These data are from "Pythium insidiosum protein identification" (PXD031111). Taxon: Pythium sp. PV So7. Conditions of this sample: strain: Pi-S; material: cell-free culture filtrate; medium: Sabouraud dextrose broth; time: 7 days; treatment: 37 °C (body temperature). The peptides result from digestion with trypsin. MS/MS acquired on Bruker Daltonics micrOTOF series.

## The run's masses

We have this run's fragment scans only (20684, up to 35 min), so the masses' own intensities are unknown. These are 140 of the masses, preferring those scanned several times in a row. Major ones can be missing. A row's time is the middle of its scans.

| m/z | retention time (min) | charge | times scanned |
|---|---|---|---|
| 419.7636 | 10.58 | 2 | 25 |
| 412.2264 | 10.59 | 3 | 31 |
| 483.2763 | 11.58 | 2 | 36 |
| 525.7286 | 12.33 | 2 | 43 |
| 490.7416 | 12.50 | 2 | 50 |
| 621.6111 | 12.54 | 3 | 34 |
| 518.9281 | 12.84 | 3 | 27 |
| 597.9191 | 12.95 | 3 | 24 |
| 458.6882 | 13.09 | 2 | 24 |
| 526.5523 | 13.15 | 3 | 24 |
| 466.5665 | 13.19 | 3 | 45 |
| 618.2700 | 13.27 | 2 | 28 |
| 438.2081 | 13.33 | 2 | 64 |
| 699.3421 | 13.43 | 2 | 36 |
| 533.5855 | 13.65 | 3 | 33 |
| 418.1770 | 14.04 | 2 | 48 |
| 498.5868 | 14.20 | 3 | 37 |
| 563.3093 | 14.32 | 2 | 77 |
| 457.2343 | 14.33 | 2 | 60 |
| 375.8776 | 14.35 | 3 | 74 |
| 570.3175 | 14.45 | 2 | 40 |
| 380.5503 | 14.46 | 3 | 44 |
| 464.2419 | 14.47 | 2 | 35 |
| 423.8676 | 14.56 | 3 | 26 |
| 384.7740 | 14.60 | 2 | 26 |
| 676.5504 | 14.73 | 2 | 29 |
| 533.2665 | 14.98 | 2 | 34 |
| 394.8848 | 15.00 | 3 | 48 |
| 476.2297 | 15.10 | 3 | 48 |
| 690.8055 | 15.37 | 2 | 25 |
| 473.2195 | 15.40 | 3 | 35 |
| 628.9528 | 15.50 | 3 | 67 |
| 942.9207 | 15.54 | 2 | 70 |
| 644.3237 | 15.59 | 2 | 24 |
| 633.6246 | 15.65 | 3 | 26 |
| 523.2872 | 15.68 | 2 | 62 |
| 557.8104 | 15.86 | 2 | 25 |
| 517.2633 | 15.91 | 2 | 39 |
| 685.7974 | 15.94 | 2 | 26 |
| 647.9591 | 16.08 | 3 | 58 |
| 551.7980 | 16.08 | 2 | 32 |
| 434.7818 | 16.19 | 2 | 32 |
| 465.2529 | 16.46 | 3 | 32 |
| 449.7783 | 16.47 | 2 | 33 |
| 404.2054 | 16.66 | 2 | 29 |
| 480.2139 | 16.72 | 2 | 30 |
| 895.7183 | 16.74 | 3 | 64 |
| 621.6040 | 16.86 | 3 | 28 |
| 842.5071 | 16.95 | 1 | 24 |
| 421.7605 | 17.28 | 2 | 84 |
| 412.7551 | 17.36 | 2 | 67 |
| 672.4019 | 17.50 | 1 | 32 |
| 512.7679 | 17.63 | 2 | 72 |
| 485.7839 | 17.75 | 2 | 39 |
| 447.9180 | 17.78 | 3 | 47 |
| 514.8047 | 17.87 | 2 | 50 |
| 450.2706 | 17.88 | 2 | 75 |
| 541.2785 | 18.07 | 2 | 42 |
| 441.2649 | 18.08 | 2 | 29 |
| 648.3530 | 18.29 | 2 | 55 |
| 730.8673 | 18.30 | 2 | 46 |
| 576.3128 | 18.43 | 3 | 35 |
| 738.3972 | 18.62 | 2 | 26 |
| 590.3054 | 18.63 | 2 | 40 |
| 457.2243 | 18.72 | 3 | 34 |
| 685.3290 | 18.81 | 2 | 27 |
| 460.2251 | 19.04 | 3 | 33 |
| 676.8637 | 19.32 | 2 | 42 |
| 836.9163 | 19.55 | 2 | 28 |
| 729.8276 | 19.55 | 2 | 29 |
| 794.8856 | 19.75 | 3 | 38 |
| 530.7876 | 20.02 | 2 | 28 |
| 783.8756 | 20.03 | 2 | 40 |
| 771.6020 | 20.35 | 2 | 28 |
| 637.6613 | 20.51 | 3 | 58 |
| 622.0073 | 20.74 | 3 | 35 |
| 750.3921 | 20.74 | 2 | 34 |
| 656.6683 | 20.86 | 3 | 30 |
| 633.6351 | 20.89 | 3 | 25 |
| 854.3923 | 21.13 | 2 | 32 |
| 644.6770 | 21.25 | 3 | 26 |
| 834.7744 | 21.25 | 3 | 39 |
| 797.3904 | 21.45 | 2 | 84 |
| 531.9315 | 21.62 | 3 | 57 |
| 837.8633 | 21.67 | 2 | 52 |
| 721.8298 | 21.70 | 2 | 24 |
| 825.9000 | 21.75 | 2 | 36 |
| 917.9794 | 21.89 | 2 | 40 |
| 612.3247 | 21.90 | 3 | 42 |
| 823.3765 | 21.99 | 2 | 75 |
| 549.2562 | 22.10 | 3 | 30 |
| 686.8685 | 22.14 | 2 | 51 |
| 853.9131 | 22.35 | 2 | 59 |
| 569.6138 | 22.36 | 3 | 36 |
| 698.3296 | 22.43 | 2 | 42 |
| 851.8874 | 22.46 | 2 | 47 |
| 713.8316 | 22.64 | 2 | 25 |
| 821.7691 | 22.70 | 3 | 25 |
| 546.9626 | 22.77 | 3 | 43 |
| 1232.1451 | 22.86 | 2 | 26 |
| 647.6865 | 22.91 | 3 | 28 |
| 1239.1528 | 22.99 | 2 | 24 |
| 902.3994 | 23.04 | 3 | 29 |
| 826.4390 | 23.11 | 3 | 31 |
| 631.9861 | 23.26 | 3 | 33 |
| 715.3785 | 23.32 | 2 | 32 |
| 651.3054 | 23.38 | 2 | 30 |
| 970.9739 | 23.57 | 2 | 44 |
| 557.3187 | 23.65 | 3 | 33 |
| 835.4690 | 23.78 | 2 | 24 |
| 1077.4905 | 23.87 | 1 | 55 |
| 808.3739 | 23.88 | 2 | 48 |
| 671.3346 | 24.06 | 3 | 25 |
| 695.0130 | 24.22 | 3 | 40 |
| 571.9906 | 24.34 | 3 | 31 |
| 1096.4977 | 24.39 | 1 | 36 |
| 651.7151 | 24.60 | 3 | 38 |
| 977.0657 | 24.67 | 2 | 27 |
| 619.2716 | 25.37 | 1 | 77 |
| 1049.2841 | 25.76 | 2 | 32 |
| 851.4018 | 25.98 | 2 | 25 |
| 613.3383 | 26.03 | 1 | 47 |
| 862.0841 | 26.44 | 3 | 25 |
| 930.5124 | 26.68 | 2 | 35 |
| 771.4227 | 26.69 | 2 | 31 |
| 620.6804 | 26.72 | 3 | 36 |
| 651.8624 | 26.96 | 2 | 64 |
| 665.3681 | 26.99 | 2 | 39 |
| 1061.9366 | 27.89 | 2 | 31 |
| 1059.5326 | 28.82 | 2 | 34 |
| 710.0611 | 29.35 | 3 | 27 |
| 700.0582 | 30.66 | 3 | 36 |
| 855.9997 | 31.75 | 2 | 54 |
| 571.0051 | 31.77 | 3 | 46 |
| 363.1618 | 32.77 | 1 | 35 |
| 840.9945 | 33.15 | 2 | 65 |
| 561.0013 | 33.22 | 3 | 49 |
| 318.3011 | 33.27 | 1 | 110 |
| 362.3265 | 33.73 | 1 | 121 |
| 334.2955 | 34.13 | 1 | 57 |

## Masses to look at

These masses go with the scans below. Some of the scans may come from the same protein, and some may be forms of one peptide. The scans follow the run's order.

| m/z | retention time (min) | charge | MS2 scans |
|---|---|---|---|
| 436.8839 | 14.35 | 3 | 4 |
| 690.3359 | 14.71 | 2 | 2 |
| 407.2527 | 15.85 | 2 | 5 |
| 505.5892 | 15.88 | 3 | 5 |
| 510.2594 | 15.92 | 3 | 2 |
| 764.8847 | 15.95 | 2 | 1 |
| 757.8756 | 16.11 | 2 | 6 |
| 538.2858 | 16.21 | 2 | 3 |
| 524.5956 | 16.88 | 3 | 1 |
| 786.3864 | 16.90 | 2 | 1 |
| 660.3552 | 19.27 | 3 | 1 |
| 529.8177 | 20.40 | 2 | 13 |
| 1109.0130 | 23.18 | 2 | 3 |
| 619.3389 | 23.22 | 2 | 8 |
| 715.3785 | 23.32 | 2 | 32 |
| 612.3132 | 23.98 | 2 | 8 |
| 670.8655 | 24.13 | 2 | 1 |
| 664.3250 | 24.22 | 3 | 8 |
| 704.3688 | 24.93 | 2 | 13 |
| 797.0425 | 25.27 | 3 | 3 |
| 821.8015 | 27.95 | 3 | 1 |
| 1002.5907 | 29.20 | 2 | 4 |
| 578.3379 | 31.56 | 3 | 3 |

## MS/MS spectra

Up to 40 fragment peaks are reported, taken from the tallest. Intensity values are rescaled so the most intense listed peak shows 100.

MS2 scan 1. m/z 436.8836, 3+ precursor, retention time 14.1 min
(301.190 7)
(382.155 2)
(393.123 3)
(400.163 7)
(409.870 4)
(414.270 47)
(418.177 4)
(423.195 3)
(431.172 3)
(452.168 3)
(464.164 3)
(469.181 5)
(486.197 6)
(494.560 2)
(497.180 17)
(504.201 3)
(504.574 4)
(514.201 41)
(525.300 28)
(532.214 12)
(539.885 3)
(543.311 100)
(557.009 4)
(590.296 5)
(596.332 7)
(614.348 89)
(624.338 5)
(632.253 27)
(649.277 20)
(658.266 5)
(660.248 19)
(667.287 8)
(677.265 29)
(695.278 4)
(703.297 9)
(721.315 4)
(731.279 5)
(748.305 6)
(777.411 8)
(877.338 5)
Proposed sequence: EKC(cam)NYAEIGPK
Assignment confidence: high, 99%
Peak identities:
b3-H2O 400.163
y4 414.270
b3 418.177
b4-H2O 514.201
y5-H2O 525.300
b4 532.214
y5 543.311
y10(2+) 590.296
y6 614.348
a5 667.287
b5-H2O 677.265
b5 695.278
b6-H2O 748.305
y7 777.411

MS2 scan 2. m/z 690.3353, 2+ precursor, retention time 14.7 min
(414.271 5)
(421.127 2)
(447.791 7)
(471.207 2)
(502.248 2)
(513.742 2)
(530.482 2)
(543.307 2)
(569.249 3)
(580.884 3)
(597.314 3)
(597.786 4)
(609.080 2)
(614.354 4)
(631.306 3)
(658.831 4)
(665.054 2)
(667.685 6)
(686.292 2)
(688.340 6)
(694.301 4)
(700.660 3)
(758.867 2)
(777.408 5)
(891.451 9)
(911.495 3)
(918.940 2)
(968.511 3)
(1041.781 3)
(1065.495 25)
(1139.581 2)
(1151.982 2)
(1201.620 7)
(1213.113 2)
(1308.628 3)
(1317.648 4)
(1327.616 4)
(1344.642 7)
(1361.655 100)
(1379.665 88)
Relative to scan 1, this peptide measures about 71.03 Da heavier. Recurring here: scan 1's y4, y5, y6 and y7.
Proposed sequence: AEKC(cam)NYAEIGPK
Assignment confidence: fairly high, 90%
Peak identities:
y4 414.271
b4-H2O 471.207
y5 543.307
y6-NH3 597.314
y6 614.354
y7 777.408
y8 891.451
y11 1308.628
precursor 1379.665

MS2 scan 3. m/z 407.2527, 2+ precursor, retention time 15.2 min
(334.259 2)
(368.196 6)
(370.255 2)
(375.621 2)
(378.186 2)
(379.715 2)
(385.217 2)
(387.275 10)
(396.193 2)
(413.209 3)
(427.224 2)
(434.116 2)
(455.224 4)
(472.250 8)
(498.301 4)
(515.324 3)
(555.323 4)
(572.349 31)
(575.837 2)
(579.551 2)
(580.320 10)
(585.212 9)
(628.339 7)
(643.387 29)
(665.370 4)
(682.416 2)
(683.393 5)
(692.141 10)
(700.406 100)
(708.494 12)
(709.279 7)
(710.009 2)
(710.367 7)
Proposed sequence: LGAGQVIR
Assignment confidence: high, 99%
Peak identities:
y3 387.275
b5 427.224
y4-NH3 498.301
y4 515.324
y5-NH3 555.323
y5 572.349
y6 643.387
y7-NH3 683.393
y7 700.406

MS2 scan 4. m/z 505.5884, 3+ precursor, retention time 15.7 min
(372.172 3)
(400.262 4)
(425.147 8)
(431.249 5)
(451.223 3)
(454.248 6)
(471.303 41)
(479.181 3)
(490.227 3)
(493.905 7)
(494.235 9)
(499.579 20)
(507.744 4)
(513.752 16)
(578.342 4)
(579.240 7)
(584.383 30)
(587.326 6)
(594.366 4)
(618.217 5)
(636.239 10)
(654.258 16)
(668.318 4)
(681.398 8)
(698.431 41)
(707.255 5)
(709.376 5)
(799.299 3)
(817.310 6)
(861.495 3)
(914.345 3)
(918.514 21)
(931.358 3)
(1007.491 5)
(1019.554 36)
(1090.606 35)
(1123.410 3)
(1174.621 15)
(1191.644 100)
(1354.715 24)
Proposed sequence: C(cam)YTATGYNLARPK
Assignment confidence: high, 99%
Peak identities:
y3 400.262
b3 425.147
y7(2+) 431.249
y4 471.303
precursor-H2O(3+) 499.579
y5 584.383
y11-H2O(2+) 587.326
b6-H2O 636.239
b6 654.258
y6-NH3 681.398
y6 698.431
b7-H2O 799.299
b7 817.310
y7 861.495
b8-NH3 914.345
y8 918.514
b8 931.358
y9 1019.554
y10 1090.606
y11-NH3 1174.621
y11 1191.644
y12 1354.715

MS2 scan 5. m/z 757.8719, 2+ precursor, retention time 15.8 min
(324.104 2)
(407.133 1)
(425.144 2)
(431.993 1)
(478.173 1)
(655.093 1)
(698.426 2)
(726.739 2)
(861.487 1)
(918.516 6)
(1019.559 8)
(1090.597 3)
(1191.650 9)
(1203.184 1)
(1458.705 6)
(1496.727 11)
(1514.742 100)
Same neutral mass as scan 4, at another charge and at about the same time. Shared peaks include that scan's b3, y6, y7, y8, y9, y10 and y11.
Proposed sequence: C(cam)YTATGYNLARPK
Assignment confidence: high, 99%
Peak identities:
b2 324.104
b3-H2O 407.133
b3 425.144
b4-H2O 478.173
y6 698.426
y7 861.487
y8 918.516
y9 1019.559
y10 1090.597
y11 1191.650
precursor 1514.742

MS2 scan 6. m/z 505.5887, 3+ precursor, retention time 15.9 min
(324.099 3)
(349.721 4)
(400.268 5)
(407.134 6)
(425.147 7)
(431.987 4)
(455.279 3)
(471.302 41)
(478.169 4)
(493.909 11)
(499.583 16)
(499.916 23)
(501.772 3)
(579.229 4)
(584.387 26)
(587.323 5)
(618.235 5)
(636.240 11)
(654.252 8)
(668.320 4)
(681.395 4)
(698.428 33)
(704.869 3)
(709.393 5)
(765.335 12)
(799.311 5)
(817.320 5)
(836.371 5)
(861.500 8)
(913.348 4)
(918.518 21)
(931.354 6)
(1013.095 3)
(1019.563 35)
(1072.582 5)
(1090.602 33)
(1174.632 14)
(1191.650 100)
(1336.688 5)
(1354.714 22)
Same precursor as scan 4 and at about the same time. Recurring here: scan 4's y5, y6, y7, y8, y9, y10, y11 and y12.
Proposed sequence: C(cam)YTATGYNLARPK
Assignment confidence: high, 99%
Peak identities:
b2 324.099
y6(2+) 349.721
y3 400.268
b3-H2O 407.134
b3 425.147
y4 471.302
b4-H2O 478.169
precursor-H2O(3+) 499.583
precursor-NH3(3+) 499.916
y9-NH3(2+) 501.772
b5-H2O 579.229
y5 584.387
y11-H2O(2+) 587.323
b6-H2O 636.240
b6 654.252
y6-NH3 681.395
y6 698.428
b7-H2O 799.311
b7 817.320
y7 861.500
b8-H2O 913.348
y8 918.518
b8 931.354
y9 1019.563
y10-H2O 1072.582
y10 1090.602
y11-NH3 1174.632
y11 1191.650
y12-H2O 1336.688
y12 1354.714

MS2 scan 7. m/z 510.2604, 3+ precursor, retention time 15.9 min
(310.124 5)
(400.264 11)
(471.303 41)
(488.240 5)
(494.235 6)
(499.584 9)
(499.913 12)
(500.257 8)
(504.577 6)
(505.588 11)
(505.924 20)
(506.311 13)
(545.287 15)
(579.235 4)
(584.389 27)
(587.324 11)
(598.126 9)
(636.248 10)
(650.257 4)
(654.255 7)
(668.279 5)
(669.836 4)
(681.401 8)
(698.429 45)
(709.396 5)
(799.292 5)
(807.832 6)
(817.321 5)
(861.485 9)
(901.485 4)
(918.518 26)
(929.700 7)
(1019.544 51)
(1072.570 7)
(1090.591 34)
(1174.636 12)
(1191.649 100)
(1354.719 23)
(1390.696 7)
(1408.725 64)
Against scan 6, this peptide measures about 14.02 Da heavier. The peaks in common include scan 6's y5, y6, y7, y8, y9, y10, y11 and y12. Moved by the same mass: scan 6's b6 to 668.279.
Proposed sequence: C(pam)YTATGYNLARPK
Assignment confidence: fairly high, 85%
Close rivals: another sequence or form (very low, 15%)
Peak identities:
a2 310.124
y3 400.264
y4 471.303
precursor-NH3(3+) 504.577
y5 584.389
y11-H2O(2+) 587.324
b6-H2O 650.257
b6 668.279
y6-NH3 681.401
y6 698.429
y7 861.485
y8-NH3 901.485
y8 918.518
y9 1019.544
y10-H2O 1072.570
y10 1090.591
y11-NH3 1174.636
y11 1191.649
y12 1354.719

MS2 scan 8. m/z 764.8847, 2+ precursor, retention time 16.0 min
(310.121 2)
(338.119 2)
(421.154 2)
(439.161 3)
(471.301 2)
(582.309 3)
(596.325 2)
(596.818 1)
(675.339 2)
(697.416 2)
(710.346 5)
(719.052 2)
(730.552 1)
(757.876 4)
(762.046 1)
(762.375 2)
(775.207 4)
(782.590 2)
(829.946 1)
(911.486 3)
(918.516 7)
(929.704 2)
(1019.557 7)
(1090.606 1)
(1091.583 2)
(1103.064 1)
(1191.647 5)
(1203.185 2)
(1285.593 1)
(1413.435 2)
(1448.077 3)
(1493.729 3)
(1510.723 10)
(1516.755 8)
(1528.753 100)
Same neutral mass as scan 7, at another charge and at about the same time. Recurring here: that scan's y4, y8, y9, y10 and y11.
Proposed sequence: C(pam)YTATGYNLARPK
Assignment confidence: medium, 75%
Close rivals: another sequence or form (very low, 25%)
Peak identities:
a2 310.121
b2 338.119
b3-H2O 421.154
b3 439.161
y4 471.301
y11(2+) 596.325
y8 918.516
y9 1019.557
y10 1090.606
y11 1191.647
b11 1285.593
precursor 1528.753

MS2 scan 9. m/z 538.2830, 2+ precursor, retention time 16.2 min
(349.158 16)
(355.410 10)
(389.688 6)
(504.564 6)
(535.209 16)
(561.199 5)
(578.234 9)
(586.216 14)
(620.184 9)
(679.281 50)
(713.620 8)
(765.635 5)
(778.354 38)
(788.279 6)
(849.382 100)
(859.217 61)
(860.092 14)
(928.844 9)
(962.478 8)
Proposed sequence: none found

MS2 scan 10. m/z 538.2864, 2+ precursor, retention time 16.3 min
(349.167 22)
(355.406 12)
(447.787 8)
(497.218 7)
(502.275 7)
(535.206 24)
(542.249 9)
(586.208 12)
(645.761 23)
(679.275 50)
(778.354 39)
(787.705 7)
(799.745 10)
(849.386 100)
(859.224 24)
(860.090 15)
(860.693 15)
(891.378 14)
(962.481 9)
Proposed sequence: LLAVTNDC(cam)R(me)
Assignment confidence: low, 55%
Close rivals: LLAVTND(me)C(cam)R (very low, 30%)
Too few site-determining ions to place the modification firmly.
Peak identities (first sequence):
y2 349.167
y5 679.275
y6 778.354
y7 849.386
y8 962.481

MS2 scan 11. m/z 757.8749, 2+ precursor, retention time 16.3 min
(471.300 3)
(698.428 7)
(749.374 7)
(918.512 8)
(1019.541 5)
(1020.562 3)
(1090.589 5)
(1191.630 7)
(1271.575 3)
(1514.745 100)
The same precursor as scan 5. Recurring here: that scan's y6, y8, y9, y10 and y11.
Proposed sequence: C(cam)YTATGYNLARPK
Assignment confidence: high, 99%
Peak identities:
y4 471.300
y6 698.428
y8 918.512
y9 1019.541
y10 1090.589
y11 1191.630
b11 1271.575

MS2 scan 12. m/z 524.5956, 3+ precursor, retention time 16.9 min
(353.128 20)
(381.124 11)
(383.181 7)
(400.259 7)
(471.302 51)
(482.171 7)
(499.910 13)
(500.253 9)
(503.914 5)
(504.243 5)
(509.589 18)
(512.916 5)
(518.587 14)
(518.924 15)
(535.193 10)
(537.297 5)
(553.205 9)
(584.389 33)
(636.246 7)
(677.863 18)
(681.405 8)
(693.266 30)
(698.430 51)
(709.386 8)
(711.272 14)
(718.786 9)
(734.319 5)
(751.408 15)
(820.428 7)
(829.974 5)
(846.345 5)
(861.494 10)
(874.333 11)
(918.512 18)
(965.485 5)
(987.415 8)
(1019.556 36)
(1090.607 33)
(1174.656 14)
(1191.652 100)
Against scan 6, the neutral mass is about 57.02 Da heavier. The peaks in common include that scan's y4, y5, y6, y7, y8, y9, y10 and y11. Moved by the same mass: scan 6's b2 to 381.124, b3 to 482.171, b6 to 711.272, b7 to 874.333.
Proposed sequence: (cam)-C(cam)YTATGYNLARPK
Assignment confidence: fairly high, 90%
Peak identities:
a2 353.128
b2 381.124
y3 400.259
y4 471.302
b3 482.171
precursor-H2O(3+) 518.587
precursor-NH3(3+) 518.924
b4-H2O 535.193
y10-NH3(2+) 537.297
b4 553.205
y5 584.389
b5-H2O 636.246
y12(2+) 677.863
y6-NH3 681.405
b6-H2O 693.266
y6 698.430
b6 711.272
a7 846.345
y7 861.494
b7 874.333
y8 918.512
y9 1019.556
y10 1090.607
y11 1191.652

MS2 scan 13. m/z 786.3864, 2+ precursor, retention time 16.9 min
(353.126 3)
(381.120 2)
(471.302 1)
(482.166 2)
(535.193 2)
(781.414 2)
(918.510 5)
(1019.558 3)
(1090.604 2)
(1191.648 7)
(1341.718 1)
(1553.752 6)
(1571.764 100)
Proposed sequence: (cam)-C(cam)YTATGYNLARPK
Assignment confidence: low, 40%
Close rivals: another sequence or form (low, 60%)
Peak identities:
a2 353.126
b2 381.120
y4 471.302
b3 482.166
b4-H2O 535.193
y8 918.510
y9 1019.558
y10 1090.604
y11 1191.648
precursor 1571.764

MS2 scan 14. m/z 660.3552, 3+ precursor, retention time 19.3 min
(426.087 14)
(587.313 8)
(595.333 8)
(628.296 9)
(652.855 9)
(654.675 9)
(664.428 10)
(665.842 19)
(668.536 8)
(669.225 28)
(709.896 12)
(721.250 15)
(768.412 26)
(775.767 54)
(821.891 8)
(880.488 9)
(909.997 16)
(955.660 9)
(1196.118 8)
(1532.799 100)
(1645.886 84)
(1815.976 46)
Proposed sequence: YGLIDLDVTTKDGRPTSK
Assignment confidence: fairly high, 90%
Peak identities:
y11(2+) 595.333
precursor-NH3(3+) 654.675
y14 1532.799
y15 1645.886
y17 1815.976

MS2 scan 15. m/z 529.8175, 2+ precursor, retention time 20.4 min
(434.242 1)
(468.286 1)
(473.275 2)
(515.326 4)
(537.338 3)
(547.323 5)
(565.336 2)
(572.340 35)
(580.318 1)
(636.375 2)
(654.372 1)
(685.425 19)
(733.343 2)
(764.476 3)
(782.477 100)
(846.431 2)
Proposed sequence: LYPLGPSIAK
Assignment confidence: high, 99%
Peak identities:
y9(2+) 473.275
internal-PLGPSI 565.336
y6 572.340
y7 685.425
y8 782.477

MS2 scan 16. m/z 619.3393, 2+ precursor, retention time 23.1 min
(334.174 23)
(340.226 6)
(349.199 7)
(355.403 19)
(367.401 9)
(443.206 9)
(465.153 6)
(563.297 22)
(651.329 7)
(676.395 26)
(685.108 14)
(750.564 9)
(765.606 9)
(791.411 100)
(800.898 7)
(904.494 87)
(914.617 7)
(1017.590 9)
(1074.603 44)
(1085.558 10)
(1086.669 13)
Against scan 14, the neutral mass is about 741.38 Da lighter. Moved by the same mass: scan 14's y14 to 791.411 (y7 here), y15 to 904.494 (y8 here), y17 to 1074.603 (y10 here).
Proposed sequence: YGLIDLDVTTK
Assignment confidence: high, 99%
Peak identities:
b3 334.174
y5 563.297
y6 676.395
y7 791.411
y8 904.494
y9 1017.590
y10 1074.603

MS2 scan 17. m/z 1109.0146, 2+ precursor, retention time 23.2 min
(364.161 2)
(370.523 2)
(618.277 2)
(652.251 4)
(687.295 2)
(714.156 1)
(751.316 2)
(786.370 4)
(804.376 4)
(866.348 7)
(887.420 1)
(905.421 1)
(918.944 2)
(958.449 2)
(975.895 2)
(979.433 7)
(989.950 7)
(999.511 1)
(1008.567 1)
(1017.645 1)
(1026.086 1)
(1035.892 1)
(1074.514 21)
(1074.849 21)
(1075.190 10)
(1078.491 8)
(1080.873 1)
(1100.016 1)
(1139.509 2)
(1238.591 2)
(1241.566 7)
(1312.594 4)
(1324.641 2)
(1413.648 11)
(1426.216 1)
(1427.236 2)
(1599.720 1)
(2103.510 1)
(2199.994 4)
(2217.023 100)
Proposed sequence: VSTDSGASVTAYVLDVC(cam)QGC(cam)K
Assignment confidence: high, 99%
Peak identities:
y3 364.161
b7 618.277
y5 652.251
b8-H2O 687.295
y6 751.316
b9-H2O 786.370
b9 804.376
y7 866.348
b10-H2O 887.420
b10 905.421
b11-H2O 958.449
y8 979.433
y9 1078.491
precursor-H2O(2+) 1100.016
b12 1139.509
b13 1238.591
y10 1241.566
y11 1312.594
y12 1413.648
y14 1599.720
precursor 2217.023

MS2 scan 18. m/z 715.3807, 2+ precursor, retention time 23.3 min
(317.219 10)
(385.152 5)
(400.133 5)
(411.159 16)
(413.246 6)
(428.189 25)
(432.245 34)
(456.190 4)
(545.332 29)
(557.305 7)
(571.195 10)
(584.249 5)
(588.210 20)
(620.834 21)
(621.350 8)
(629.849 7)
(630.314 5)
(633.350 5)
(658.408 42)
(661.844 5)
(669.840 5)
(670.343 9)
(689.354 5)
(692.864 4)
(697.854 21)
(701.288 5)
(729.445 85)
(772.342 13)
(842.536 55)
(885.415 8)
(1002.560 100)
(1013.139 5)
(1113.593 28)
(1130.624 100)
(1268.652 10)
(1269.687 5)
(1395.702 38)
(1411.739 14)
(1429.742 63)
Proposed sequence: unknown

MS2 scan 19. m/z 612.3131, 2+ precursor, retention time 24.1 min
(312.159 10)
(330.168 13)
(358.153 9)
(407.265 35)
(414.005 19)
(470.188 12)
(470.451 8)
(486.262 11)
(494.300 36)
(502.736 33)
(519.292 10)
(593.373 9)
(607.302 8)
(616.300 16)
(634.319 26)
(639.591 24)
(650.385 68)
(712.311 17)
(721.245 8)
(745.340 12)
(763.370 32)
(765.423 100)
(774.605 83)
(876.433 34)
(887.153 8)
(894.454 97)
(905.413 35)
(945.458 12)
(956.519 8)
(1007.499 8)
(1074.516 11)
Proposed sequence: ESIEDGVSKFL
Assignment confidence: high, 99%
Peak identities:
b3-H2O 312.159
b3 330.168
y3 407.265
y4 494.300
y5 593.373
y6 650.385
b7-H2O 712.311
y7 765.423
y8-H2O 876.433
y8 894.454
b9 945.458
b10-H2O 1074.516

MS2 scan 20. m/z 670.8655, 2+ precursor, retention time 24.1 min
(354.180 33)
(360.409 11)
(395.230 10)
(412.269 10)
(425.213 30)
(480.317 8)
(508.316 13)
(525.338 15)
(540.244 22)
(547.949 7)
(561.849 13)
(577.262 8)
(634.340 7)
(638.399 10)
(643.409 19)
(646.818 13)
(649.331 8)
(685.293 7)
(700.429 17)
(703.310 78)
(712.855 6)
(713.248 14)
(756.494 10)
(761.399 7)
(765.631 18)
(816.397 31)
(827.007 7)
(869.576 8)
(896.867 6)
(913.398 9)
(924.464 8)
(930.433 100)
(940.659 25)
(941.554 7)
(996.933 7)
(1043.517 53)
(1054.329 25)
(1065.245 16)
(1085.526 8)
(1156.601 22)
Proposed sequence: ALLLNLYDAPTH
Assignment confidence: high, 99%
Peak identities:
y3 354.180
y4 425.213
b5-NH3 508.316
b5 525.338
y5 540.244
y6-H2O 685.293
y6 703.310
y7 816.397
y8-NH3 913.398
y8 930.433
y9 1043.517
y10 1156.601

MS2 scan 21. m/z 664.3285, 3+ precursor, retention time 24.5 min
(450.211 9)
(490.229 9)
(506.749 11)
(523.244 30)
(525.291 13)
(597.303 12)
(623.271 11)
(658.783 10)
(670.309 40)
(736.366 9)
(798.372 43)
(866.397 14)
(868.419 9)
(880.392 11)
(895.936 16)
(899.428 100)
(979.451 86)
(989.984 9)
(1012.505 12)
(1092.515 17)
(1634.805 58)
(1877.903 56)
Proposed sequence: (ac)-ASGVGVHDDVITQFNDFK
Assignment confidence: high, 99%
Peak identities:
y7(2+) 450.211
b10(2+) 490.229
y8(2+) 506.749
y4 523.244
b12(2+) 597.303
y5 670.309
y6 798.372
b9 880.392
y16(2+) 895.936
y7 899.428
b10 979.451
y8 1012.505
b11 1092.515
y14 1634.805
y17 1877.903

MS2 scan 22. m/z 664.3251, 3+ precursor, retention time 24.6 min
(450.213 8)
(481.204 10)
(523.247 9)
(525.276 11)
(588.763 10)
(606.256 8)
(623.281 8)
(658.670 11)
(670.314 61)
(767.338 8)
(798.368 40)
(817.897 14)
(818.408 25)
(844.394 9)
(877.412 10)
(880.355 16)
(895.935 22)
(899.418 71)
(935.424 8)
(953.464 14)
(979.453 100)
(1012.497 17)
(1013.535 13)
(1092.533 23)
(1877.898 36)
Same precursor as scan 21 and at about the same time. The peaks in common include scan 21's y4, y5, y6, y7, y7(2+), y8, y16(2+) and y17.
Proposed sequence: (ac)-ASGVGVHDDVITQFNDFK
Assignment confidence: fairly high, 90%
Peak identities:
y7(2+) 450.213
y4 523.247
y5 670.314
y6 798.368
y14(2+) 817.897
y16(2+) 895.935
y7 899.418
b10 979.453
y8 1012.497
b11 1092.533
y17 1877.898

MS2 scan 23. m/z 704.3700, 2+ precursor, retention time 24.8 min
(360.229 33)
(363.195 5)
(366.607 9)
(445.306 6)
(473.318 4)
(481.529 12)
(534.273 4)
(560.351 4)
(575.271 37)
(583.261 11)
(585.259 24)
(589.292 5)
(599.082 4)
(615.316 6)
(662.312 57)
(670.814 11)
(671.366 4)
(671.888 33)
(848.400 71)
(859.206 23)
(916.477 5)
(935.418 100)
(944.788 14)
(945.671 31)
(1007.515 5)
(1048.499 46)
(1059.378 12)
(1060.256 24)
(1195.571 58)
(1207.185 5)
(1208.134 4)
Proposed sequence: LVFLSWSPDTSR
Assignment confidence: high, 99%
Peak identities:
b3 360.229
y3 363.195
b4 473.318
internal-FLSW 534.273
b5 560.351
y5 575.271
y10-H2O(2+) 589.292
y6 662.312
y7 848.400
y8 935.418
y9 1048.499
y10 1195.571

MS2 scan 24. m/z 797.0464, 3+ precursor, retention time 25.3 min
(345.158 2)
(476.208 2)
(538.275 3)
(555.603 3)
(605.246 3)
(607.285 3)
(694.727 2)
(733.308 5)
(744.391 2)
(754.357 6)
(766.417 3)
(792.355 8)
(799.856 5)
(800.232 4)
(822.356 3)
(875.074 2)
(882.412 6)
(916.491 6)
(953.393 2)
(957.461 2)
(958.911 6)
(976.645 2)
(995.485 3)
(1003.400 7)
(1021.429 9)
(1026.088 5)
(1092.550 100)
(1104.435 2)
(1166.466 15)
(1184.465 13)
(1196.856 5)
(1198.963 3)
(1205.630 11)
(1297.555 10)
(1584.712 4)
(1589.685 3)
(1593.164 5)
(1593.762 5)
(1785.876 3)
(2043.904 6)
Proposed sequence: AC(cam)LMEGASNSYIPLQFMNSQK
Assignment confidence: high, 99%
Peak identities:
b3 345.158
b4 476.208
y9-NH3(2+) 538.275
b5 605.246
y5 607.285
b7 733.308
y6 754.357
y7 882.412
y17(2+) 957.461
y8 995.485
b10-H2O 1003.400
y9 1092.550
b11-H2O 1166.466
b11 1184.465
y10 1205.630
b12 1297.555

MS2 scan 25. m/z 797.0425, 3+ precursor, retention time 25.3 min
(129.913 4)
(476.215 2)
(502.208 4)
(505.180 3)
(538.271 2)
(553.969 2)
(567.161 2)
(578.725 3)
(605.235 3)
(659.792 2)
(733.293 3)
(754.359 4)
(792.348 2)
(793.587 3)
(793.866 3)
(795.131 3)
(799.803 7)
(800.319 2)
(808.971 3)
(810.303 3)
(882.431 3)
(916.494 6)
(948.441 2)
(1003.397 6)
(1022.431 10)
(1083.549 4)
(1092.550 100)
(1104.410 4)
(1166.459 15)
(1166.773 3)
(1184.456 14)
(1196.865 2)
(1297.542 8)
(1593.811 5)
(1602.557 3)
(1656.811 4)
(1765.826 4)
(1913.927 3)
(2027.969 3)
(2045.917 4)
Same precursor as scan 24 and at about the same time. Shared peaks include scan 24's b5, b7, b11, b12, y6, y7 and y9.
Proposed sequence: AC(cam)LMEGASNSYIPLQFMNSQK
Assignment confidence: fairly high, 90%
Peak identities:
y9-NH3(2+) 538.271
b5 605.235
b7 733.293
y6 754.359
y7 882.431
y17-H2O(2+) 948.441
b10-H2O 1003.397
y9 1092.550
b11-H2O 1166.459
b11 1184.456
b12 1297.542
y14 1656.811
b16-NH3 1765.826
y17 1913.927

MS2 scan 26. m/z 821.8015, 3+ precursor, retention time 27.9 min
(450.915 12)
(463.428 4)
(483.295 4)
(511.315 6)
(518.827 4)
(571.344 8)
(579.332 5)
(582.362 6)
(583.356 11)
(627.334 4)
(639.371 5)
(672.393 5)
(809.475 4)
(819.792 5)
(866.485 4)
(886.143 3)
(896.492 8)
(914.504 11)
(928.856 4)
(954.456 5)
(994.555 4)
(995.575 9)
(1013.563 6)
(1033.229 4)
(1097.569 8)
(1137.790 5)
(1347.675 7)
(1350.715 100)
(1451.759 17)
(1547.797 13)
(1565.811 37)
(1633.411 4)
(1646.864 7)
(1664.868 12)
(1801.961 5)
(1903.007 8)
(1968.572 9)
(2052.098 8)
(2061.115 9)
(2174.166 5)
Proposed sequence: none found

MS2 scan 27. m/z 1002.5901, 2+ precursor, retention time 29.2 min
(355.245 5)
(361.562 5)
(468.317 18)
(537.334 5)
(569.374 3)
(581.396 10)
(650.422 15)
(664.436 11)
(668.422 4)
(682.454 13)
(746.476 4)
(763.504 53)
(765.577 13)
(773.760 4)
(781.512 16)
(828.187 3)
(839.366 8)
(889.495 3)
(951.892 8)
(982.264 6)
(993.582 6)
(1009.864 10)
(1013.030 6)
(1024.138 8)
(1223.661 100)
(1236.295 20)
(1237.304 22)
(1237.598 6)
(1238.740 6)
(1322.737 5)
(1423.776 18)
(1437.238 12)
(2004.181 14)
Proposed sequence: (cam)-LLALLTVPLPEAEADIIR
Assignment confidence: very low, 35%
Close rivals: another sequence or form (medium, 65%)
Peak identities:
b4 468.317
b5 581.396
b6-H2O 664.436
b6 682.454
b7-H2O 763.504
b7 781.512
precursor-H2O(2+) 993.582
y11 1223.661
y12 1322.737
y13 1423.776
precursor 2004.181

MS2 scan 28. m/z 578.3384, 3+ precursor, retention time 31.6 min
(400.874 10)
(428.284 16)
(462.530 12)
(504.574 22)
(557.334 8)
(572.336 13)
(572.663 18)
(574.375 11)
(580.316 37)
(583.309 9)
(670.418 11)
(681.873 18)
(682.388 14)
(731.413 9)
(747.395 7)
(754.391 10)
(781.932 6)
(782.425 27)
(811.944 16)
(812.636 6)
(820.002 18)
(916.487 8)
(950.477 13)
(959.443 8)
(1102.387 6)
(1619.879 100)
Proposed sequence: unidentified

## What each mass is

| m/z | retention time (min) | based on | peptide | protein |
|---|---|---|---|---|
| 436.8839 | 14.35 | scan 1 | EKC(cam)NYAEIGPK | Elicitin (A0AAD5Q2V7) |
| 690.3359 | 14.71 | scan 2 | AEKC(cam)NYAEIGPK | Elicitin (A0AAD5Q2V7) |
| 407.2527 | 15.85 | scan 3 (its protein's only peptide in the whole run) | LGAGQVIR | peptidylprolyl isomerase (A0A8K1CD50) (rests on one peptide) |
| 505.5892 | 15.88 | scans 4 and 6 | C(cam)YTATGYNLARPK | Elicitin (A0AAD5Q2V7) |
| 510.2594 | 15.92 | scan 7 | C(pam)YTATGYNLARPK | Elicitin (A0AAD5Q2V7) |
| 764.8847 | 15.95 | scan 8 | C(pam)YTATGYNLARPK (uncertain) | Elicitin (A0AAD5Q2V7), if the peptide is right |
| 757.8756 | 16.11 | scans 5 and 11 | C(cam)YTATGYNLARPK | Elicitin (A0AAD5Q2V7) |
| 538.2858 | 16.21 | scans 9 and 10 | LLAVTNDC(cam)R(me) (site uncertain) | ADF-H domain-containing protein (A0AAD5M5V9) |
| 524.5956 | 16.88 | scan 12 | (cam)-C(cam)YTATGYNLARPK | Elicitin (A0AAD5Q2V7) |
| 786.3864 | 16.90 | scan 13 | (cam)-C(cam)YTATGYNLARPK (only a guess) | Elicitin (A0AAD5Q2V7), if the peptide is right |
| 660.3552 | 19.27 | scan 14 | YGLIDLDVTTKDGRPTSK | ADF-H domain-containing protein (A0AAD5M5V9) |
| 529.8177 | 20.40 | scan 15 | LYPLGPSIAK | Elicitin (A0AAD5Q2V7) |
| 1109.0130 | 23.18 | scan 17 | VSTDSGASVTAYVLDVC(cam)QGC(cam)K | Peroxisomal ATPase PEX1 (A0AAD5M3G1) |
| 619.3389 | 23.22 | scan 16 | YGLIDLDVTTK | ADF-H domain-containing protein (A0AAD5M5V9) |
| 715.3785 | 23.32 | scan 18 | unassigned | - |
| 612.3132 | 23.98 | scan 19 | ESIEDGVSKFL | ADF-H domain-containing protein (A0AAD5M5V9) |
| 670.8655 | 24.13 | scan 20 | ALLLNLYDAPTH | Annexin (A0AAD5LPN3) |
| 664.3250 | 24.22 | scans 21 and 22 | (ac)-ASGVGVHDDVITQFNDFK | ADF-H domain-containing protein (A0AAD5M5V9) |
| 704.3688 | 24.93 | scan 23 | LVFLSWSPDTSR | ADF-H domain-containing protein (A0AAD5M5V9) |
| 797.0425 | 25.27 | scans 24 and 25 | AC(cam)LMEGASNSYIPLQFMNSQK | Peroxisomal ATPase PEX1 (A0AAD5M3G1) |
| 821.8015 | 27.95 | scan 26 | unassigned | - |
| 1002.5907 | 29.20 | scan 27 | (cam)-LLALLTVPLPEAEADIIR (only a guess) | Annexin (A0AAD5LPN3), if the peptide is right |
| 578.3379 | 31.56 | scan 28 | unassigned | - |

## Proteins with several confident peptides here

- Scans 1, 2, 4, 5, 6, 7, 11, 12 and 15: 4 peptides of Elicitin (P43SY_010850, A0AAD5Q2V7, Pythium insidiosum). These scans cover residues 20-54 of its 114 residues. Scans 8 and 13 may belong here too.
- Scans 10, 14, 16, 19, 21, 22 and 23: 6 peptides of ADF-H domain-containing protein (P43SY_007558, A0AAD5M5V9, Pythium insidiosum). These scans cover residues 2-19, 59-97 and 133-143 of its 143 residues.
- Scans 17, 24 and 25: 2 peptides of Peroxisomal ATPase PEX1 (P43SY_009144, A0AAD5M3G1, Pythium insidiosum). These scans cover residues 78-98 and 141-161 of its 1688 residues.